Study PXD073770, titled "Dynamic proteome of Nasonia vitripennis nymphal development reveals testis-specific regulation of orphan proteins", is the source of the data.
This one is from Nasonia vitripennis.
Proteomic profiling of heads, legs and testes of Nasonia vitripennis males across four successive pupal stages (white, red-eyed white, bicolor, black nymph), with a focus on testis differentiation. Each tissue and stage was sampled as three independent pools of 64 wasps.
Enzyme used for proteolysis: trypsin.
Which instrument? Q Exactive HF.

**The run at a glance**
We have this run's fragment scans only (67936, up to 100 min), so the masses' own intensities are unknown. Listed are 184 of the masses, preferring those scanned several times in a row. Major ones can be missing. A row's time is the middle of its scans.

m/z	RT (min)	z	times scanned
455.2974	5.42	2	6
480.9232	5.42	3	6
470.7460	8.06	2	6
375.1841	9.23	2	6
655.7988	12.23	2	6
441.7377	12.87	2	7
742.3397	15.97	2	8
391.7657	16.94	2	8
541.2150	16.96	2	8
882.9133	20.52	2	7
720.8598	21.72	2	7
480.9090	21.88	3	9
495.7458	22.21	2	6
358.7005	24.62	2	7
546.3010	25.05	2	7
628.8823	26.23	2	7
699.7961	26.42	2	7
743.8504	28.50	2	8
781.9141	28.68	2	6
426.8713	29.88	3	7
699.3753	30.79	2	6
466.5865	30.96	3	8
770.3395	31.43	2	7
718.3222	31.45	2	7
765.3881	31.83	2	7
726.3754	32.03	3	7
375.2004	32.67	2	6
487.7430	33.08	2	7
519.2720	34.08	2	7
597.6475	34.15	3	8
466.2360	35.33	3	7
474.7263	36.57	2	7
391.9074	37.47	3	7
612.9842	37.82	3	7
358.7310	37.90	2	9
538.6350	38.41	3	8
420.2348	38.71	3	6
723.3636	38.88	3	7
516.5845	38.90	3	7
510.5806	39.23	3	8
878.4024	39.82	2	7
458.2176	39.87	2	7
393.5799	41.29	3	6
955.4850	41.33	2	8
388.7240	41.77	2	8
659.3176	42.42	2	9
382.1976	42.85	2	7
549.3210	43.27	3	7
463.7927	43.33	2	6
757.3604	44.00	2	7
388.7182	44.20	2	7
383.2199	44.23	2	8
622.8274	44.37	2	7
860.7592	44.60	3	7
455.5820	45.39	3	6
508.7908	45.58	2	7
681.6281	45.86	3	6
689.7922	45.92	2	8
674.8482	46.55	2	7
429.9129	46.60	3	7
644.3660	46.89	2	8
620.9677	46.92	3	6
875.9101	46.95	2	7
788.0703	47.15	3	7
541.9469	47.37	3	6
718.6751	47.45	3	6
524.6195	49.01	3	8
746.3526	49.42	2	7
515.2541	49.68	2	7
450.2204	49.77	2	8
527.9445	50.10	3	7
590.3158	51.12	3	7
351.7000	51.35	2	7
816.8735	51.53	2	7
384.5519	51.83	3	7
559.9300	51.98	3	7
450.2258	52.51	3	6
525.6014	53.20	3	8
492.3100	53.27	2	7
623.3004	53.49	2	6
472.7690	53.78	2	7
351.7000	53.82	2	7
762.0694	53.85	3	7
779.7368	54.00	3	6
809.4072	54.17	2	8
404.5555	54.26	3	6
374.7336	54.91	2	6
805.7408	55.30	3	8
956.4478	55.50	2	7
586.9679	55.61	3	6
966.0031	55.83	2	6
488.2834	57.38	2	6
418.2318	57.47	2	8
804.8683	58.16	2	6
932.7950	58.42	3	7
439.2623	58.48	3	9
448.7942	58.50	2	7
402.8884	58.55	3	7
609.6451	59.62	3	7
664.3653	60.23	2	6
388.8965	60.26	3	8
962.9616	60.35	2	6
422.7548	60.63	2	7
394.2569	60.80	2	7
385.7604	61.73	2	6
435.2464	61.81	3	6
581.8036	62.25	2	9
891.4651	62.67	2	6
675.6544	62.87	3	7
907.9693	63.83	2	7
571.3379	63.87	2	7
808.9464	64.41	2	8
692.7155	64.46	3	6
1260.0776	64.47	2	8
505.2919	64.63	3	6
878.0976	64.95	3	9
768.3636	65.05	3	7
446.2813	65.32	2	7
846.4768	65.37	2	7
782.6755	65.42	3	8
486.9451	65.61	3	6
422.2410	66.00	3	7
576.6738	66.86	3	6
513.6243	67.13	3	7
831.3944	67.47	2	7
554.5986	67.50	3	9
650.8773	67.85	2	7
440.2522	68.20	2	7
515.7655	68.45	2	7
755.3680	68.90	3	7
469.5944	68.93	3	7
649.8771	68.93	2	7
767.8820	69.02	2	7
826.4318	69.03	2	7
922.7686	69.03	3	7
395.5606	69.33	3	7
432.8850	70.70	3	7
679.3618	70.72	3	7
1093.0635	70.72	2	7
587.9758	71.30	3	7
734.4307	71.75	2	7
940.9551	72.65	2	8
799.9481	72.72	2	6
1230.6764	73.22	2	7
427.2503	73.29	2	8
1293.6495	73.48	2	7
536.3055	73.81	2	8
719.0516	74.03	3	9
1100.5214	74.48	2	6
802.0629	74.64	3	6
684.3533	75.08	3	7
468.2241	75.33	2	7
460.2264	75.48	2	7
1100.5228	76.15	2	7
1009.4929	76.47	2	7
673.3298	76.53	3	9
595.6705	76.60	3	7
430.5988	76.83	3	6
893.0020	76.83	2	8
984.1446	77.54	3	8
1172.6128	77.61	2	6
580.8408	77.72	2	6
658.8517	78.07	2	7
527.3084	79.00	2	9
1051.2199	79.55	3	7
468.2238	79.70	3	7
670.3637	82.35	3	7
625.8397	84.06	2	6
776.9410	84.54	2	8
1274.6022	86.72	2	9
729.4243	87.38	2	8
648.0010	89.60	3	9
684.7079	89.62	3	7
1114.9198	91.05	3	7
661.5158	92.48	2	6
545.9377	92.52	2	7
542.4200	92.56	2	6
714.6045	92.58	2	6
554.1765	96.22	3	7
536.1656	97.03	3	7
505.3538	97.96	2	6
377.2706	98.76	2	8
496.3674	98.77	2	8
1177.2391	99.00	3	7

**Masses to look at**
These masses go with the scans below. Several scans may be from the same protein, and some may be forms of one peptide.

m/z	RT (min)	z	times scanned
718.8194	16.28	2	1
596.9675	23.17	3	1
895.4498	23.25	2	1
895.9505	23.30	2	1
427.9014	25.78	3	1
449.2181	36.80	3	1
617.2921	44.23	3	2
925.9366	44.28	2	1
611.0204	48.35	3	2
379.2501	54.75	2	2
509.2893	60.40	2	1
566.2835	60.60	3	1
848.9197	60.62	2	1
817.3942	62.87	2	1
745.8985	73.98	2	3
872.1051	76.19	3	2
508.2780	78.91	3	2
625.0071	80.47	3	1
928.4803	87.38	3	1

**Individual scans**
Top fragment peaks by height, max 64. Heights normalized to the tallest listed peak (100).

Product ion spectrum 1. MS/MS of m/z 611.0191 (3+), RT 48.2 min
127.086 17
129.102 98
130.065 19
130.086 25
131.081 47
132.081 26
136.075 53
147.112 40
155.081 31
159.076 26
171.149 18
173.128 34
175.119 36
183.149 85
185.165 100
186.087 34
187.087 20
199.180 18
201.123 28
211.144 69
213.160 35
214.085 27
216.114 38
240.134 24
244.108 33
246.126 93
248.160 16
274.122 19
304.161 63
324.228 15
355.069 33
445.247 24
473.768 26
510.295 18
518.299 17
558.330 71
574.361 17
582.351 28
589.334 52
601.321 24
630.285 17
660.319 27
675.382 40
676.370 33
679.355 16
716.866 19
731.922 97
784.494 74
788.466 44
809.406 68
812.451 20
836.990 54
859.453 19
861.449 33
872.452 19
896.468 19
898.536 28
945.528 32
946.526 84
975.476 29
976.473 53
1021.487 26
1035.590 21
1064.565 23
Matched peaks:
147.112	y1+ +K
574.361	y5+
784.494	y7+ +PL
898.536	y8+ +N
1035.590	y9+ +H
518.299	y9++
582.351	y10++ +K
675.382	y12++ +AD
731.922	y13++ +L
788.466	y14++ +L
836.990	y15++ +P
558.330	y15+++
159.076	b2+ +SA
129.102	y1-H2O+
130.086	y1-NH3+
131.081	a2+
324.228	internal-PLL
510.295	internal-PLLAD
Suggested sequence: SAPLLADKHNPLVNTLK (very strong)
Source protein: Nicalin (100121347, A0A7M7G6Y4)

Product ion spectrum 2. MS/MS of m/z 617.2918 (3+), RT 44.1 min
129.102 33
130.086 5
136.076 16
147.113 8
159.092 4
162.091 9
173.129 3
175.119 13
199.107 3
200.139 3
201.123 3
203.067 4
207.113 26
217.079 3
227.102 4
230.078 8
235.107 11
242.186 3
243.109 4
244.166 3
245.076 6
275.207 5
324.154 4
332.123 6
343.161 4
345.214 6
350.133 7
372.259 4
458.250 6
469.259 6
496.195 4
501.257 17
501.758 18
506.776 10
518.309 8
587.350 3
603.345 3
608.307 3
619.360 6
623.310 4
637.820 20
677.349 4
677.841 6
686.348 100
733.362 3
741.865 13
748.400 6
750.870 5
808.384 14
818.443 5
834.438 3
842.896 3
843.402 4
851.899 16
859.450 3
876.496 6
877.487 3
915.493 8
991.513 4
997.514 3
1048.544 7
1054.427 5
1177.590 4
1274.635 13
Matched peaks:
175.119	y1+ +R
518.309	y4+ +PFV
619.360	y5+ +T
748.400	y6+ +E
876.496	y7+ +K
991.513	y8+ +D
1048.544	y9+ +G
1177.590	y10+ +E
1274.635	y11+ +P
637.820	y11++
686.348	y12++ +P
750.870	y13++ +E
808.384	y14++ +D
851.899	y15++ +S
235.107	b2+ +FS
350.133	b3+ +D
677.349	y12-H2O++
677.841	y12-NH3++
741.865	y13-H2O++
842.896	y15-H2O++
332.123	b3-H2O+
207.113	a2+
199.107	internal-TP
203.067	internal-SD
227.102	internal-EP
245.076	internal-DE
324.154	internal-EPP
843.402	y15-H2O++ isotope
Suggested sequence: FSDEPPEGDKETPFVR (very strong)
Source protein: PDZ domain-containing protein (A0A7M7IQK8)

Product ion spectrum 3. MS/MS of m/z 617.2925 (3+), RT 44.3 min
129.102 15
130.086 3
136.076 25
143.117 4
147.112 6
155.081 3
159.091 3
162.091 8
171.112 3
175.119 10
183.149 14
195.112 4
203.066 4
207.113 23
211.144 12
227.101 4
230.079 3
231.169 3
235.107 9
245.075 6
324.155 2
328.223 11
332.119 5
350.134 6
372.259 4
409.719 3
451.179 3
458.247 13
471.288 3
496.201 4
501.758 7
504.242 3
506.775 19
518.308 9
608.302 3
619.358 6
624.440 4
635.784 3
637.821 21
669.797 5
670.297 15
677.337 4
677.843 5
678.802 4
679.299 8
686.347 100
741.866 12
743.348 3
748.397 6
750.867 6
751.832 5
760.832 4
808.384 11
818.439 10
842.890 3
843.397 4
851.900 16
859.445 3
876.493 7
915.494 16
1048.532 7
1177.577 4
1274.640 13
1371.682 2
The same precursor as scan 2 and at about the same time. Shared peaks include that scan's y9+, y10+, y11+, y11++, y12++, y13++, y14++ and y15++.
Matched peaks:
175.119	y1+ +R
518.308	y4+ +PFV
619.358	y5+ +T
748.397	y6+ +E
876.493	y7+ +K
1048.532	y9+ +GD
1177.577	y10+ +E
1274.640	y11+ +P
637.821	y11++
1371.682	y12+ +P
686.347	y12++
750.867	y13++ +E
808.384	y14++ +D
851.900	y15++ +S
235.107	b2+ +FS
350.134	b3+ +D
677.337	y12-H2O++
741.866	y13-H2O++
842.890	y15-H2O++
207.113	a2+
195.112	internal-PP
203.066	internal-SD
227.101	internal-EP
245.075	internal-DE
324.155	internal-EPP
496.201	internal-PPEGD
677.843	y12-H2O++ isotope
843.397	y15-H2O++ isotope
Suggested sequence: FSDEPPEGDKETPFVR (very strong)
Source protein: PDZ domain-containing protein (A0A7M7IQK8)

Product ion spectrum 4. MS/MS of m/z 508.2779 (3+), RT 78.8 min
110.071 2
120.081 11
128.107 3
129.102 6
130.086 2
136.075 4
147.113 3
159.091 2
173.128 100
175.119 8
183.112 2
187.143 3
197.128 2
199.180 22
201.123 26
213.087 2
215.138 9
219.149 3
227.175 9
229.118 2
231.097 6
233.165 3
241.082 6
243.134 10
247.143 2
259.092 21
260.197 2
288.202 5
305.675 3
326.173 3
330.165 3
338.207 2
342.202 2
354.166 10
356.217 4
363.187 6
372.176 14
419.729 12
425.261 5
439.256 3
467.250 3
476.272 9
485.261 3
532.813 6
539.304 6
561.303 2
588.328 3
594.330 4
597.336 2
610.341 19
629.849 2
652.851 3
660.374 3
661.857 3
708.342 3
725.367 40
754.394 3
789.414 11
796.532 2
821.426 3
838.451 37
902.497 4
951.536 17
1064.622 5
Matched peaks:
175.119	y1+ +R
288.202	y2+ +I
425.261	y3+ +H
539.304	y4+ +N
610.341	y5+ +A
305.675	y5++
725.367	y6+ +D
363.187	y6++
838.451	y7+ +L
419.729	y7++
951.536	y8+ +L
476.272	y8++
1064.622	y9+ +L
532.813	y9++
597.336	y10++ +E
661.857	y11++ +E
201.123	b2+ +SL
330.165	b3+ +E
708.342	y6-NH3+
821.426	y7-NH3+
588.328	y10-H2O++
652.851	y11-H2O++
183.112	b2-H2O+
173.128	a2+
199.180	internal-LL-CO
215.138	internal-LE-CO
227.175	internal-LL
229.118	internal-LD
231.097	internal-EE-CO
241.082	internal-EE-H2O
243.134	internal-LE
259.092	internal-EE
338.207	internal-ELL-H2O
342.202	internal-LLD
354.166	internal-LEE-H2O
356.217	internal-ELL
372.176	internal-LEE
485.261	internal-LEEL
110.071	imm H
Suggested sequence: SLEELLLDANHIR (very strong)
Source protein: PDZ domain-containing protein (A0A7M7IQK8)

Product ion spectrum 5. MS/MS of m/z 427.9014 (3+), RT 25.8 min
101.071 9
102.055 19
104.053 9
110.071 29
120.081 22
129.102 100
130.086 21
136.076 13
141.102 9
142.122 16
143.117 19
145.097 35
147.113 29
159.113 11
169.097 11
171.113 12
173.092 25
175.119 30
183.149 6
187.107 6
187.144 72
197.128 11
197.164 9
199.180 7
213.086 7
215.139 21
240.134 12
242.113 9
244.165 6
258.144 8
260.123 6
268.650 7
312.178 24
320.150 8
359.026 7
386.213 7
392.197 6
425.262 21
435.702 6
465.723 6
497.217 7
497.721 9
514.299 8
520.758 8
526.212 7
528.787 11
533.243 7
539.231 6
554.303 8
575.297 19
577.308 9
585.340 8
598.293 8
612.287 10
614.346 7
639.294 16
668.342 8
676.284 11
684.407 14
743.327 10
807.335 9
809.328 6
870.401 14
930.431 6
Matched peaks:
175.119	y1+ +R
312.178	y2+ +H
425.262	y3+ +L
554.303	y4+ +E
668.342	y5+ +N
392.197	y6++ +D
870.401	y7+ +S
435.702	y7++
520.758	y9++ +GL
577.308	y10++ +L
614.346	b6+
268.650	y4-H2O++
141.102	b3-H2O++
240.134	internal-GLS-H2O
258.144	internal-GLS
102.055	imm E
110.071	imm H
Suggested sequence: KLGLSDNELHR (very strong)
Source protein: PDZ domain-containing protein (A0A7M7IQK8)

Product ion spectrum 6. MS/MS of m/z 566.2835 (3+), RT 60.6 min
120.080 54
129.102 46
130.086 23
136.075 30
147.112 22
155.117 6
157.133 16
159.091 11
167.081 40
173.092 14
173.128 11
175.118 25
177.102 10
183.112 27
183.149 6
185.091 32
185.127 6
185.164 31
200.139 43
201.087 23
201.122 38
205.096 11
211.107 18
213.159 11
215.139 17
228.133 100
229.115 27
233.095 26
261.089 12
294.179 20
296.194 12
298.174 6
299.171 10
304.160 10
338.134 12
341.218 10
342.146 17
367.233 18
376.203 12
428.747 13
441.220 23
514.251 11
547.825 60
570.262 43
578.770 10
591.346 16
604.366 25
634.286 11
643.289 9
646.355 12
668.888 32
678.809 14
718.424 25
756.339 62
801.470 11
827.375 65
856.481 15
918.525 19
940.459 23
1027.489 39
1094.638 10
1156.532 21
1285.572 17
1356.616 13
Matched peaks:
175.118	y1+ +R
304.160	y2+ +E
441.220	y3+ +H
570.262	y4+ +E
756.339	y5+ +W
827.375	y6+ +A
940.459	y7+ +L
1027.489	y8+ +S
514.251	y8++
1156.532	y9+ +E
578.770	y9++
1285.572	y10+ +E
643.289	y10++
1356.616	y11+ +A
678.809	y11++
228.133	b2+ +IN
341.218	b3+ +L
634.286	y10-H2O++
211.107	b2-NH3+
200.139	a2+
299.171	internal-NLA
159.091	imm W
Suggested sequence: INLAEESLAWEHER (very strong)
Source protein: Nicalin (100121347, A0A7M7G6Y4)

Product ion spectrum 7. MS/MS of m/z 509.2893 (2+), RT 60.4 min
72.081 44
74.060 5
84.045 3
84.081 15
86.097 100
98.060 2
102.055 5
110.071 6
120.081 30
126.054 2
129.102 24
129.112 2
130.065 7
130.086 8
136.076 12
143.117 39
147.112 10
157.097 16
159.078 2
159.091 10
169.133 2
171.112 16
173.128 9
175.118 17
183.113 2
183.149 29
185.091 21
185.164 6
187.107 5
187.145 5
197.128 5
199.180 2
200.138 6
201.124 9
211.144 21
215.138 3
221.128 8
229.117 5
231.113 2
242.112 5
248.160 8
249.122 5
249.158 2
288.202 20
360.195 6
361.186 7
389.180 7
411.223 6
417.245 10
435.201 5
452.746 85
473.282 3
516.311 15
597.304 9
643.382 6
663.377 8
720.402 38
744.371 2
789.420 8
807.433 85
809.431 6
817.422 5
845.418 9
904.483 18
Matched peaks:
175.118	y1+ +R
288.202	y2+ +L
417.245	y3+ +E
516.311	y4+ +V
663.377	y5+ +F
720.402	y6+ +G
807.433	y7+ +S
904.483	y8+ +P
452.746	y8++
211.144	b2+ +LP
789.420	y7-H2O+
183.149	a2+
157.097	internal-PS-CO
185.091	internal-PS
201.124	internal-VE-CO
229.117	internal-VE
242.112	internal-PSG
389.180	internal-PSGF
72.081	imm V
84.045	imm E-H2O
86.097	imm L/I
102.055	imm E
120.081	imm F
129.112	imm R
Suggested sequence: LPSGFVELR (very strong)
Source protein: PDZ domain-containing protein (A0A7M7IQK8)

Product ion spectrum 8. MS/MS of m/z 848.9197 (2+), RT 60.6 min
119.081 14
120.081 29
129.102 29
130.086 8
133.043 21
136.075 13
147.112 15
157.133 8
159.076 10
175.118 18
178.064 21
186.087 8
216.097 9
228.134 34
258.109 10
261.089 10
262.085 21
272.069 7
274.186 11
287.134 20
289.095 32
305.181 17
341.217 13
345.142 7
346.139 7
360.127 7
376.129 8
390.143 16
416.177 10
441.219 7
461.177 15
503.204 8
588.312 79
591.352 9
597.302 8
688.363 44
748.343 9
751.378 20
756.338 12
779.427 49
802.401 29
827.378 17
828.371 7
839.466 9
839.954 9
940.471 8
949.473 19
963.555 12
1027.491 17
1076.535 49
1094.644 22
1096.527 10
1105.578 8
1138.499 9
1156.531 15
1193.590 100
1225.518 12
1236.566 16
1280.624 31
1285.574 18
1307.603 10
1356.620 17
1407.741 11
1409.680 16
Same neutral mass as scan 6, at another charge and at about the same time. The peaks in common include that scan's y1+, y3+, y5+, y6+, y8+, y9+, y10+ and y11+.
Matched peaks:
175.118	y1+ +R
441.219	y3+ +HE
756.338	y5+ +WE
827.378	y6+ +A
1027.491	y8+ +SL
1156.531	y9+ +E
1285.574	y10+ +E
1356.620	y11+ +A
228.134	b2+ +IN
341.217	b3+ +L
287.134	y2-NH3+
Suggested sequence: INLAEESLAWEHER (very strong)
Source protein: Nicalin (100121347, A0A7M7G6Y4)
Likely co-fragmented peptide: TC[+57.0215]QAC[+57.0215]PDIYPWTGK, charge 2, m/z 848.88; its peaks: y1+ 147.112, b2+ 262.085, y3+ 305.181, b3+ 390.143, b4+ 461.177, y5+ 588.312, y6+ 751.378, y9+ 1076.535, y10+ 1236.566, y11+ 1307.603

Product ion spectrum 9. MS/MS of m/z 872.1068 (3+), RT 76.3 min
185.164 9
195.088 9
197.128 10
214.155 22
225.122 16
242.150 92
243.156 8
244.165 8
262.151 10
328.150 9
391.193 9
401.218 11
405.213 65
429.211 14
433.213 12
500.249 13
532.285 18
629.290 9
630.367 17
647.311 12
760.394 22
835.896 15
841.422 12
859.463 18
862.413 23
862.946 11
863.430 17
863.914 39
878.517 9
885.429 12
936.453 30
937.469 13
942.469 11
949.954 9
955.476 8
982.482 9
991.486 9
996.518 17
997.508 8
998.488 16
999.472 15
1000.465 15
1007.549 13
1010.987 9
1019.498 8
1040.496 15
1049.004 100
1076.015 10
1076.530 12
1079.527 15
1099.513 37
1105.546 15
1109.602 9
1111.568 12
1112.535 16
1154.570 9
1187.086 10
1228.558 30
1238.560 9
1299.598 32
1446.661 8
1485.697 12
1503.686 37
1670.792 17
Matched peaks:
433.213	y4+
532.285	y5+ +V
647.311	y6+ +D
760.394	y7+ +L
859.463	y8+ +V
996.518	y9+ +H
1109.602	y10+ +L
1485.697	y13+ +C[+57.0215]TD
1670.792	y15+ +GQ
835.896	y15++
885.429	y16++ +V
949.954	y17++ +E
1000.465	y18++ +T
1049.004	y19++ +P
1105.546	y20++ +L
1187.086	y21++ +Y
242.150	b2+ +LQ
405.213	b3+ +Y
629.290	y6-H2O+
991.486	y18-H2O++
1040.496	y19-NH3++
225.122	b2-NH3+
1111.568	b10-H2O+
1154.570	b21-H2O++
214.155	a2+
328.150	internal-PTE
243.156	b2+ isotope
Suggested sequence: LQYLPTEVGQC[+57.0215]TDLHVLDVSGNR (very strong)
Source protein: PDZ domain-containing protein (A0A7M7IQK8)

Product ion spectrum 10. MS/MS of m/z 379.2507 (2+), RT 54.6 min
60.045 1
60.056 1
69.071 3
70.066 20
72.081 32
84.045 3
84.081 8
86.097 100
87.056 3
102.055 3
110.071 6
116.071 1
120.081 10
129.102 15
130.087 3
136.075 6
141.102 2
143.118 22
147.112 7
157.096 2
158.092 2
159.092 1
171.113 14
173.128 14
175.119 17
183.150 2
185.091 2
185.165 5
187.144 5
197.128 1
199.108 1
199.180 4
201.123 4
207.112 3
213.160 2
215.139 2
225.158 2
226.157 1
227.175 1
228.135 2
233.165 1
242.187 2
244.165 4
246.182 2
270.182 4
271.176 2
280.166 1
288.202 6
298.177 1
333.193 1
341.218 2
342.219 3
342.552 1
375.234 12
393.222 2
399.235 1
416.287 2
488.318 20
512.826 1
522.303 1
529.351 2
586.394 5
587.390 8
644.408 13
Matched peaks:
175.119	y1+ +R
288.202	y2+ +L
375.234	y3+ +S
488.318	y4+ +L
587.390	y5+ +V
644.408	y6+ +G
171.113	b2+ +LG
270.182	b3+ +V
158.092	y1-NH3+
271.176	y2-NH3+
143.118	a2+
242.187	a3+
129.102	internal-GV-CO
157.096	internal-GV
173.128	internal-LS-CO
185.165	internal-VL-CO
201.123	internal-LS
213.160	internal-VL
60.045	imm S
72.081	imm V
86.097	imm L/I
Suggested sequence: LGVLSLR (very strong)
Source protein: PDZ domain-containing protein (A0A7M7IQK8)

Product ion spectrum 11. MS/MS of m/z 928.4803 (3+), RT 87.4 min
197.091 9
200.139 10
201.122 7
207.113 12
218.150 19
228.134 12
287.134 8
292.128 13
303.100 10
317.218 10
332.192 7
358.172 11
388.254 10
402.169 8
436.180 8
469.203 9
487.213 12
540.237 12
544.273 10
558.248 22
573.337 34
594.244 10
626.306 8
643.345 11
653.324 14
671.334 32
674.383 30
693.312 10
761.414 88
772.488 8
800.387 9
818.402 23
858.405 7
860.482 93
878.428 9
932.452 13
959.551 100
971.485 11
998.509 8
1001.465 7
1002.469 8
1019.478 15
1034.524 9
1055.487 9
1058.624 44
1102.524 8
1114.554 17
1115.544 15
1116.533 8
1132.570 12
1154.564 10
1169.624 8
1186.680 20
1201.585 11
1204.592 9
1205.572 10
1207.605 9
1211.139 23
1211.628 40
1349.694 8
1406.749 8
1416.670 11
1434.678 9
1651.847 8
Matched peaks:
218.150	y2+ +AK
317.218	y3+ +V
388.254	y4+ +A
573.337	y6+ +GQ
674.383	y7+ +T
761.414	y8+ +S
860.482	y9+ +V
959.551	y10+ +V
1058.624	y11+ +V
1186.680	y12+ +Q
1406.749	y14+ +GY
1651.847	y17+ +SAS
287.134	b4+
358.172	b5+ +A
487.213	b6+ +E
558.248	b7+ +A
671.334	b8+ +L
818.402	b9+ +F
932.452	b10+ +N
1019.478	b11+ +S
1132.570	b12+ +I
1434.678	b16+
200.139	y2-H2O+
201.122	y2-NH3+
469.203	b6-H2O+
540.237	b7-H2O+
653.324	b8-H2O+
800.387	b9-H2O+
1001.465	b11-H2O+
1114.554	b12-H2O+
1115.544	b12-NH3+
1201.585	b13-H2O+
1416.670	b16-H2O+
228.134	internal-QV
292.128	internal-YQ
436.180	internal-SGYQ
1002.469	b11-H2O+ isotope
Suggested sequence: AGSAAEALFNSISASGYQVVVSTGQAVAK (very strong)
Source protein: Nicalin (100121347, A0A7M7G6Y4)

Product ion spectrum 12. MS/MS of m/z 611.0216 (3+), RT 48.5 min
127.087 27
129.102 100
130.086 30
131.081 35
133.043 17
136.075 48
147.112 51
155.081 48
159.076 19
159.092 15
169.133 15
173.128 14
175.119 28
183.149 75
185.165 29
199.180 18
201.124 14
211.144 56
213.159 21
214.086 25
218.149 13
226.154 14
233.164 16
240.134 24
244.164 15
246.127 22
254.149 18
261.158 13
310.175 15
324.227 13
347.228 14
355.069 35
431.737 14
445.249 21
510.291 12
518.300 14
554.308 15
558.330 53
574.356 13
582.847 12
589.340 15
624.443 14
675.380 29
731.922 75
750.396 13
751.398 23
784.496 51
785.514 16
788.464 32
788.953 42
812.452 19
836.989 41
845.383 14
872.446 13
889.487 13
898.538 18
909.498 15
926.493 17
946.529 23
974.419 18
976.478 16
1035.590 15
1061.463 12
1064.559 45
Same precursor as scan 1 and at about the same time. The peaks in common include scan 1's y8+, y9+, y9++, y12++, y13++, y14++, y15++ and y15+++.
Matched peaks:
147.112	y1+ +K
574.356	y5+
784.496	y7+ +PL
898.538	y8+ +N
1035.590	y9+ +H
518.300	y9++
675.380	y12++ +ADK
731.922	y13++ +L
788.464	y14++ +L
836.989	y15++ +P
558.330	y15+++
159.076	b2+ +SA
129.102	y1-H2O+
130.086	y1-NH3+
131.081	a2+
324.227	internal-PLL
510.291	internal-PLLAD
Suggested sequence: SAPLLADKHNPLVNTLK (very strong)
Source protein: Nicalin (100121347, A0A7M7G6Y4)

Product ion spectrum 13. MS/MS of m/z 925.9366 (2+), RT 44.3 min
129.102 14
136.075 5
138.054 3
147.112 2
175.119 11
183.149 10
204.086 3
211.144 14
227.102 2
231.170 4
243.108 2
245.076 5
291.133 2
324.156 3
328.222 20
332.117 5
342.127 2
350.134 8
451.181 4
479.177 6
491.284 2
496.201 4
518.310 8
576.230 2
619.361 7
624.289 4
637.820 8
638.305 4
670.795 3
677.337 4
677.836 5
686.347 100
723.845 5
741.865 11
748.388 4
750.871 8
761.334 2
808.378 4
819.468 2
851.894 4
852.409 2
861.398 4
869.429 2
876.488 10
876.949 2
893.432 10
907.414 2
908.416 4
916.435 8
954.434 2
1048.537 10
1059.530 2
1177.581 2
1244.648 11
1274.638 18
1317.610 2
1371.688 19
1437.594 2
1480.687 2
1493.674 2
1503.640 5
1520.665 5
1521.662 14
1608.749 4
Matched peaks:
175.119	y1+ +R
518.310	y4+ +PFV
619.361	y5+ +T
748.388	y6+ +E
876.488	y7+ +K
1048.537	y9+ +GD
1177.581	y10+ +E
1274.638	y11+ +P
637.820	y11++
1371.688	y12+ +P
686.347	y12++
750.871	y13++ +E
808.378	y14++ +D
851.894	y15++ +S
350.134	b3+ +FSD
479.177	b4+ +E
576.230	b5+ +P
677.337	y12-H2O++
677.836	y12-NH3++
741.865	y13-H2O++
451.181	a4+
916.435	precursor-H2O++
227.102	internal-EP
245.076	internal-DE
324.156	internal-EPP
342.127	internal-DEP
496.201	internal-PPEGD
Suggested sequence: FSDEPPEGDKETPFVR at M+1 (very strong)
Source protein: PDZ domain-containing protein (A0A7M7IQK8)

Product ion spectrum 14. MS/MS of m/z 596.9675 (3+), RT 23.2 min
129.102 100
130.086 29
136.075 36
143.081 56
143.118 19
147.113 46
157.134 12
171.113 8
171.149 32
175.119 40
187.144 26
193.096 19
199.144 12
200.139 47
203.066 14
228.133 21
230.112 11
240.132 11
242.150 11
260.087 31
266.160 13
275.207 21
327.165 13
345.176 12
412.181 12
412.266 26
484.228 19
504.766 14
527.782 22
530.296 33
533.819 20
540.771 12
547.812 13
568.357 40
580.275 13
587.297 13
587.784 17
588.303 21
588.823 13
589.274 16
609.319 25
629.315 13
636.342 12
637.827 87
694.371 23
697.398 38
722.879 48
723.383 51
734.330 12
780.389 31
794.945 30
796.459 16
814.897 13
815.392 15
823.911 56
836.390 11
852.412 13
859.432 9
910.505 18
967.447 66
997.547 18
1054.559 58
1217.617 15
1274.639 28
Matched peaks:
147.113	y1+ +K
275.207	y2+ +K
412.266	y3+ +H
568.357	y5+ +GV
697.398	y6+ +E
796.459	y7+ +V
910.505	y8+ +N
997.547	y9+ +S
1054.559	y10+ +G
527.782	y10++
1217.617	y11+ +Y
609.319	y11++
1274.639	y12+ +G
637.827	y12++
694.371	y13++ +L
722.879	y14++ +G
780.389	y15++ +D
823.911	y16++ +S
859.432	y17++ +A
143.081	b2+ +AA
230.112	b3+ +S
129.102	y1-H2O+
130.086	y1-NH3+
629.315	y12-NH3++
814.897	y16-H2O++
815.392	y16-NH3++
143.118	internal-GL-CO
171.113	internal-GL
203.066	internal-SD
228.133	internal-GLG
260.087	internal-SDG
266.160	internal-HK
136.075	imm Y
723.383	y14++ isotope
Suggested sequence: AASDGLGYGSNVEGVHKK (very strong)
Source protein: Nicalin (100121347, A0A7M7G6Y4)

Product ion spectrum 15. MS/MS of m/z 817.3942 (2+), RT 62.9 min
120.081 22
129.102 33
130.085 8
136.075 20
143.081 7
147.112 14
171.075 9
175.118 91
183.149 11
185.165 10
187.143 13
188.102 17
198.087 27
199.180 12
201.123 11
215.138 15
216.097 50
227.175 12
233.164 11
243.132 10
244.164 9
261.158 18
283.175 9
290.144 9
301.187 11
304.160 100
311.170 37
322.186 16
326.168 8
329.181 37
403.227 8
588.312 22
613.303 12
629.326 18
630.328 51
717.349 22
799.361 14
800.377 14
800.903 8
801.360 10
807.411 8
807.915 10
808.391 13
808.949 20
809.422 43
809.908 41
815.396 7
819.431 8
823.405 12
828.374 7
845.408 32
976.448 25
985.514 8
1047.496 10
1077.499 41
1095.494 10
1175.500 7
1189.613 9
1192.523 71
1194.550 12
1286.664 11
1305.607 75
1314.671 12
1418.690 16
Matched peaks:
175.118	y1+ +R
290.144	y2+ +D
403.227	y3+ +I
588.312	y5+ +GQ
717.349	y6+ +E
845.408	y7+ +Q
976.448	y8+ +M
1077.499	y9+ +T
1192.523	y10+ +D
1305.607	y11+ +L
1418.690	y12+ +I
216.097	b2+ +NT
329.181	b3+ +I
828.374	y7-NH3+
1175.500	y10-NH3+
198.087	b2-H2O+
311.170	b3-H2O+
188.102	a2+
301.187	a3+
808.391	precursor-H2O++
187.143	internal-TI-CO
199.180	internal-IL-CO
215.138	internal-TI
227.175	internal-IL
Suggested sequence: NTILDTMQEGQIDR (very strong)
Source protein: Nicalin (100121347, A0A7M7G6Y4)

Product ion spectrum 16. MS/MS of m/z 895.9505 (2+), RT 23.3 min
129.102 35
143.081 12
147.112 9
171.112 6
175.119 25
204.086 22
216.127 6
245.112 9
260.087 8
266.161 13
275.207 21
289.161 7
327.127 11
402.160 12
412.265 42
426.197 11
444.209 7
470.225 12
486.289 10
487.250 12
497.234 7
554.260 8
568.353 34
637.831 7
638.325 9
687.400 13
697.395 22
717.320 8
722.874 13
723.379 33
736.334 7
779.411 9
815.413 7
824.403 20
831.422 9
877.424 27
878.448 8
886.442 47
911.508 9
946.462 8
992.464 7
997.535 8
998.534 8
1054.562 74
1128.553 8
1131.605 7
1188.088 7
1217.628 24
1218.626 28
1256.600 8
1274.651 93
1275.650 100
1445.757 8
Matched peaks:
147.112	y1+ +K
275.207	y2+ +K
412.265	y3+ +H
568.353	y5+ +GV
697.395	y6+ +E
997.535	y9+ +SNV
1054.562	y10+ +G
1217.628	y11+ +Y
1274.651	y12+ +G
637.831	y12++
722.874	y14++ +GL
143.081	b2+ +AA
402.160	b5+ +SDG
129.102	y1-H2O+
327.127	b4-H2O+
497.234	b6-H2O+
554.260	b7-H2O+
717.320	b8-H2O+
886.442	precursor-NH3++
171.112	internal-GL
260.087	internal-SDG
266.161	internal-HK
723.379	y14++ isotope
998.534	y9+ isotope
1218.626	y11+ isotope
1275.650	y12+ isotope
Suggested sequence: AASDGLGYGSNVEGVHKK at M+2 (very strong)
Source protein: Nicalin (100121347, A0A7M7G6Y4)

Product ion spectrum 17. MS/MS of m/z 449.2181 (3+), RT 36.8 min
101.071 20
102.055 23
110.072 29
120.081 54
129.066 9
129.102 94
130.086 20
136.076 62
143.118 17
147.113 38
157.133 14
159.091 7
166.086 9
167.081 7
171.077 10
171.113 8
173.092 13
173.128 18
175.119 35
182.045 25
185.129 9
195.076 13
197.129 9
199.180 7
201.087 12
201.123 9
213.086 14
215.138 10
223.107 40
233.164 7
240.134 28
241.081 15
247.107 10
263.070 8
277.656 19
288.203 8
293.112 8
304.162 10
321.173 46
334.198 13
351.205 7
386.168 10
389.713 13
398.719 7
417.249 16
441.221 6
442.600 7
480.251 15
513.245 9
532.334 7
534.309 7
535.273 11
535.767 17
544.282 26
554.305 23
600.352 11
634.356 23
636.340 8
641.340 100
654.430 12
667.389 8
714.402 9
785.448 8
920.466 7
Matched peaks:
175.119	y1+ +R
304.162	y2+ +E
417.249	y3+ +I
554.305	y4+ +H
277.656	y4++
667.389	y5+ +I
334.198	y5++
398.719	y6++ +E
480.251	y7++ +Y
544.282	y8++ +Q
389.713	y6-H2O++
535.273	y8-H2O++
535.767	y8-NH3++
241.081	b2-H2O+
102.055	a1+
101.071	imm Q
110.072	imm H
136.076	imm Y
Suggested sequence: EEQYEIHIER (very strong)
Source protein: PDZ domain-containing protein (A0A7M7IQK8)

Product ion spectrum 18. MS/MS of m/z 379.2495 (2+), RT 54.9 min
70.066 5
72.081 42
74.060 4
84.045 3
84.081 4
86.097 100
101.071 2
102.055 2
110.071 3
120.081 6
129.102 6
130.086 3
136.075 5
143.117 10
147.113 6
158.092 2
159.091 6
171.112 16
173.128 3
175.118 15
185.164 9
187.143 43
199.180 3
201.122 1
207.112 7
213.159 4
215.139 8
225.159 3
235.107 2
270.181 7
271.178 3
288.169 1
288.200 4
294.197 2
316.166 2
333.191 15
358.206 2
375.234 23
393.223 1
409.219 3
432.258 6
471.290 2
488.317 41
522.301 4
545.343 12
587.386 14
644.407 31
The same precursor as scan 10 and at about the same time. Recurring here: scan 10's b2+, b3+, y1+, y2+, y3+, y4+, y5+ and y6+.
Matched peaks:
175.118	y1+ +R
288.200	y2+ +L
375.234	y3+ +S
488.317	y4+ +L
587.386	y5+ +V
294.197	y5++
644.407	y6+ +G
171.112	b2+ +LG
270.181	b3+ +V
158.092	y1-NH3+
271.178	y2-NH3+
358.206	y3-NH3+
471.290	y4-NH3+
143.117	a2+
173.128	internal-LS-CO
185.164	internal-VL-CO
201.122	internal-LS
213.159	internal-VL
72.081	imm V
86.097	imm L/I
Suggested sequence: LGVLSLR (very strong)
Source protein: PDZ domain-containing protein (A0A7M7IQK8)

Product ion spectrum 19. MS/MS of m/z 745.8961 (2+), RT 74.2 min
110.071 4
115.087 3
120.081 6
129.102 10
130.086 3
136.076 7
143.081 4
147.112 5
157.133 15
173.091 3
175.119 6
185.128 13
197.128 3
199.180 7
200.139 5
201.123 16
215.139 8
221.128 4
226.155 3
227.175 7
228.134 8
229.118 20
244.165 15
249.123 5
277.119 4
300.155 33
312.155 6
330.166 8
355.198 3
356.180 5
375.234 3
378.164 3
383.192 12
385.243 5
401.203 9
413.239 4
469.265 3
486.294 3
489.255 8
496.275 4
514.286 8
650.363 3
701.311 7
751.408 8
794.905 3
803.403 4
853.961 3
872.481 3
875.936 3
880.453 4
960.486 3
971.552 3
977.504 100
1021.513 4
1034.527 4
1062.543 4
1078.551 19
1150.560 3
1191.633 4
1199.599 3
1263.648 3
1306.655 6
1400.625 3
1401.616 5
Matched peaks:
175.119	y1+ +R
375.234	y3+ +SI
650.363	y5+ +FQ
751.408	y6+ +T
880.453	y7+ +E
977.504	y8+ +P
489.255	y8++
1078.551	y9+ +T
1191.633	y10+ +L
1306.655	y11+ +D
185.128	b2+ +AL
300.155	b3+ +D
413.239	b4+ +L
514.286	b5+ +T
960.486	y8-NH3+
496.275	b5-H2O+
157.133	a2+
385.243	a4+
486.294	a5+
197.128	internal-LT-H2O
201.123	internal-SI
215.139	internal-LT
221.128	internal-TF-CO
229.118	internal-LD
249.123	internal-TF
312.155	internal-DLT-H2O
330.166	internal-DLT
378.164	internal-ETF
120.081	imm F
Suggested sequence: ALDLTPETFQSIR (very strong)
Source protein: Nicalin (100121347, A0A7M7G6Y4)

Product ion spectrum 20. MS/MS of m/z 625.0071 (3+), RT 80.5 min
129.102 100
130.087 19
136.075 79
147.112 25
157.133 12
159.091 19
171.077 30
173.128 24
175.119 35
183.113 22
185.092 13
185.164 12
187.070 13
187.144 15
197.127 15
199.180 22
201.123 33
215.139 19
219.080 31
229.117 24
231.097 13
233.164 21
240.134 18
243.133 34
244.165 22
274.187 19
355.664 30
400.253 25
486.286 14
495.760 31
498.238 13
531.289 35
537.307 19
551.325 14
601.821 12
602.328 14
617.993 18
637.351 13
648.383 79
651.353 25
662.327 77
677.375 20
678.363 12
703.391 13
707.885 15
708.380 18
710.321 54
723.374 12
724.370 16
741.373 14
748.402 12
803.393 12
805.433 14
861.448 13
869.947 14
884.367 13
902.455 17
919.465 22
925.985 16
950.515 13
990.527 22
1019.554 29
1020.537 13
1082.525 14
Matched peaks:
147.112	y1+ +K
551.325	y5+
648.383	y6+ +P
1019.554	y9+ +EEL
229.117	b2+ +LD
741.373	b7+
129.102	y1-H2O+
130.087	y1-NH3+
723.374	b7-H2O+
201.123	a2+
Suggested sequence: LDLGDNIIEELPPHIGK (strong)
Source protein: PDZ domain-containing protein (A0A7M7IQK8)

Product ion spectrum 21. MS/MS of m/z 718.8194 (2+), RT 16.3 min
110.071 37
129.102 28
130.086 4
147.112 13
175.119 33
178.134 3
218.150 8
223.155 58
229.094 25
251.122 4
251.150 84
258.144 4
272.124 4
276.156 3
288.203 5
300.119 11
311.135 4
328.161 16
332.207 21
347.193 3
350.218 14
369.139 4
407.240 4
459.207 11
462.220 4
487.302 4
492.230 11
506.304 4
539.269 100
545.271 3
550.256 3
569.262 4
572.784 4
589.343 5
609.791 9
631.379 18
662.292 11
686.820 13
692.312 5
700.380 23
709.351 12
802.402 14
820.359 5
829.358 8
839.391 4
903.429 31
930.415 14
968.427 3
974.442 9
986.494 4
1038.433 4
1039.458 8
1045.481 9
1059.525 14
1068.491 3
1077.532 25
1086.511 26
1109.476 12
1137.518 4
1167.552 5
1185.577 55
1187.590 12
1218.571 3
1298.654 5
Matched peaks:
175.119	y1+ +R
662.292	y6+
820.359	y8+ +TG
1038.433	y10+ +AM[+15.9949]
1109.476	y11+ +A
229.094	b2+ +NN
328.161	b3+ +V
974.442	y10-CH4SO+
311.135	b3-NH3+
968.427	b11-H2O+
686.820	precursor-CH4SO++
Suggested sequence: NNVAAM[+15.9949]TGPGGEM[+15.9949]R (weak)
Source protein: PDZ domain-containing protein (A0A7M7IQK8), if the peptide is right
Likely co-fragmented peptide: HLVGVTHTEDEAK, charge 2, m/z 718.36; its peaks: y1+ 147.112, y2+ 218.150, b2+ 251.150, y3+ 347.193, b3+ 350.218, b4+ 407.240, y4+ 462.220, y6+ 692.312, y8+ 930.415, y10+ 1086.511, y11+ 1185.577, b11+ 1218.571, y12+ 1298.654

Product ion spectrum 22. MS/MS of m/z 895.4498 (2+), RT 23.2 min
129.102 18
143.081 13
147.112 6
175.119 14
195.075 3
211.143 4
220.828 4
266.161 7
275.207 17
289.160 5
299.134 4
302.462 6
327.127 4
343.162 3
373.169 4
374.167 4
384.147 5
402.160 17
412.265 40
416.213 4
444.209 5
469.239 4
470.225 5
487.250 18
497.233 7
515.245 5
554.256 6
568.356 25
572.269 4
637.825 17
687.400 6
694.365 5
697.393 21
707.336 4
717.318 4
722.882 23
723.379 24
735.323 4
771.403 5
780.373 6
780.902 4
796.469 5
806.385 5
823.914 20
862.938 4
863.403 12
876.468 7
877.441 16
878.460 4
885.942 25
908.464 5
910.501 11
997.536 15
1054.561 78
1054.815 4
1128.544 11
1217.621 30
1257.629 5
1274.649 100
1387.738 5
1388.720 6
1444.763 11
Matched peaks:
147.112	y1+ +K
275.207	y2+ +K
412.265	y3+ +H
568.356	y5+ +GV
697.393	y6+ +E
796.469	y7+ +V
910.501	y8+ +N
997.536	y9+ +S
1054.561	y10+ +G
1217.621	y11+ +Y
1274.649	y12+ +G
637.825	y12++
1387.738	y13+ +L
694.365	y13++
1444.763	y14+ +G
722.882	y14++
823.914	y16++ +SD
143.081	b2+ +AA
402.160	b5+ +SDG
515.245	b6+ +L
572.269	b7+ +G
735.323	b8+ +Y
129.102	y1-H2O+
1257.629	y12-NH3+
771.403	y15-H2O++
327.127	b4-H2O+
384.147	b5-H2O+
497.233	b6-H2O+
554.256	b7-H2O+
717.318	b8-H2O+
374.167	a5+
487.250	a6+
707.336	a8+
885.942	precursor-H2O++
266.161	internal-HK
343.162	internal-NVE
373.169	internal-SDGL
723.379	y14++ isotope
Suggested sequence: AASDGLGYGSNVEGVHKK at M+1 (very strong)
Source protein: Nicalin (100121347, A0A7M7G6Y4)

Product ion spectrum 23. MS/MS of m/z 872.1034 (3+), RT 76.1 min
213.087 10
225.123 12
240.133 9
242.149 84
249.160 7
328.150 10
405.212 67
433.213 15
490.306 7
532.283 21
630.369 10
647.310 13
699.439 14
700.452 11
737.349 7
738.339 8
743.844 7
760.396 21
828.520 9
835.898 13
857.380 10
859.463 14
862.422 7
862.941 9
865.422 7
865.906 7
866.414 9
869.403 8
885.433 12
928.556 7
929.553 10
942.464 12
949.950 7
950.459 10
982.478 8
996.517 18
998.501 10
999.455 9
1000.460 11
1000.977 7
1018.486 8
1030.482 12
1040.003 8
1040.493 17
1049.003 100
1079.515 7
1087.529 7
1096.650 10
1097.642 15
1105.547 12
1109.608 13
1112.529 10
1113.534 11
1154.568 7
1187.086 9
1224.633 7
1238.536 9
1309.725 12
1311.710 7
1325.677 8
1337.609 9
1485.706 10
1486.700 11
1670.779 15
The same precursor as scan 9 and at about the same time. Recurring here: scan 9's y13+, y15+, y15++, y16++, y17++, y19++, y20++ and y21++.
Matched peaks:
433.213	y4+
532.283	y5+ +V
647.310	y6+ +D
760.396	y7+ +L
859.463	y8+ +V
996.517	y9+ +H
1109.608	y10+ +L
1224.633	y11+ +D
1325.677	y12+ +T
1485.706	y13+ +C[+57.0215]
1670.779	y15+ +GQ
835.898	y15++
885.433	y16++ +V
949.950	y17++ +E
1049.003	y19++ +PT
1105.547	y20++ +L
1187.086	y21++ +Y
242.149	b2+ +LQ
405.212	b3+ +Y
1040.003	y19-H2O++
1040.493	y19-NH3++
225.123	b2-NH3+
869.403	b15-H2O++
1154.568	b21-H2O++
866.414	precursor-NH3+++
328.150	internal-PTE
950.459	y17++ isotope
1486.700	y13+ isotope
Suggested sequence: LQYLPTEVGQC[+57.0215]TDLHVLDVSGNR (very strong)
Source protein: PDZ domain-containing protein (A0A7M7IQK8)

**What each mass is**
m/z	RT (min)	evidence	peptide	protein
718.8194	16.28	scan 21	NNVAAM[+15.9949]TGPGGEM[+15.9949]R (uncertain)	PDZ domain-containing protein (A0A7M7IQK8), if the peptide is right
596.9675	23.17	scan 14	AASDGLGYGSNVEGVHKK	Nicalin (A0A7M7G6Y4)
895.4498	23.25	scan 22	AASDGLGYGSNVEGVHKK at M+1	Nicalin (A0A7M7G6Y4)
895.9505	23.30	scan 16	AASDGLGYGSNVEGVHKK at M+2	Nicalin (A0A7M7G6Y4)
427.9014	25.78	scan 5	KLGLSDNELHR	PDZ domain-containing protein (A0A7M7IQK8)
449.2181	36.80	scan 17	EEQYEIHIER	PDZ domain-containing protein (A0A7M7IQK8)
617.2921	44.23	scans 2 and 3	FSDEPPEGDKETPFVR	PDZ domain-containing protein (A0A7M7IQK8)
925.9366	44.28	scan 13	FSDEPPEGDKETPFVR at M+1	PDZ domain-containing protein (A0A7M7IQK8)
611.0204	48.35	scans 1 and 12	SAPLLADKHNPLVNTLK	Nicalin (A0A7M7G6Y4)
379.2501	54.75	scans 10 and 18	LGVLSLR	PDZ domain-containing protein (A0A7M7IQK8)
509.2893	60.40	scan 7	LPSGFVELR	PDZ domain-containing protein (A0A7M7IQK8)
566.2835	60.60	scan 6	INLAEESLAWEHER	Nicalin (A0A7M7G6Y4)
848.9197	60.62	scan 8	INLAEESLAWEHER	Nicalin (A0A7M7G6Y4)
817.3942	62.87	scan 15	NTILDTMQEGQIDR	Nicalin (A0A7M7G6Y4)
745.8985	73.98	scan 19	ALDLTPETFQSIR	Nicalin (A0A7M7G6Y4)
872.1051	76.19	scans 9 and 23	LQYLPTEVGQC[+57.0215]TDLHVLDVSGNR	PDZ domain-containing protein (A0A7M7IQK8)
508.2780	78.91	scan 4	SLEELLLDANHIR	PDZ domain-containing protein (A0A7M7IQK8)
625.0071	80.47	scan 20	LDLGDNIIEELPPHIGK	PDZ domain-containing protein (A0A7M7IQK8)
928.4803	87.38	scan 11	AGSAAEALFNSISASGYQVVVSTGQAVAK	Nicalin (A0A7M7G6Y4)

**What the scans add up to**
- Scans 1, 6, 8, 11, 12, 14, 15, 16, 19 and 22: 6 peptides of Nicalin (100121347, A0A7M7G6Y4). These scans cover residues 86-98, 166-194, 341-372, 395-408 and 457-473 of its 556 residues.
- Scans 2, 3, 4, 5, 7, 9, 10, 13, 17, 18, 20 and 23: 8 peptides of PDZ domain-containing protein (A0A7M7IQK8). These scans cover residues 38-50, 64-74, 121-129, 180-196, 338-344, 348-370, 479-494 and 747-756 of its 2182 residues. Scan 21 may belong here too.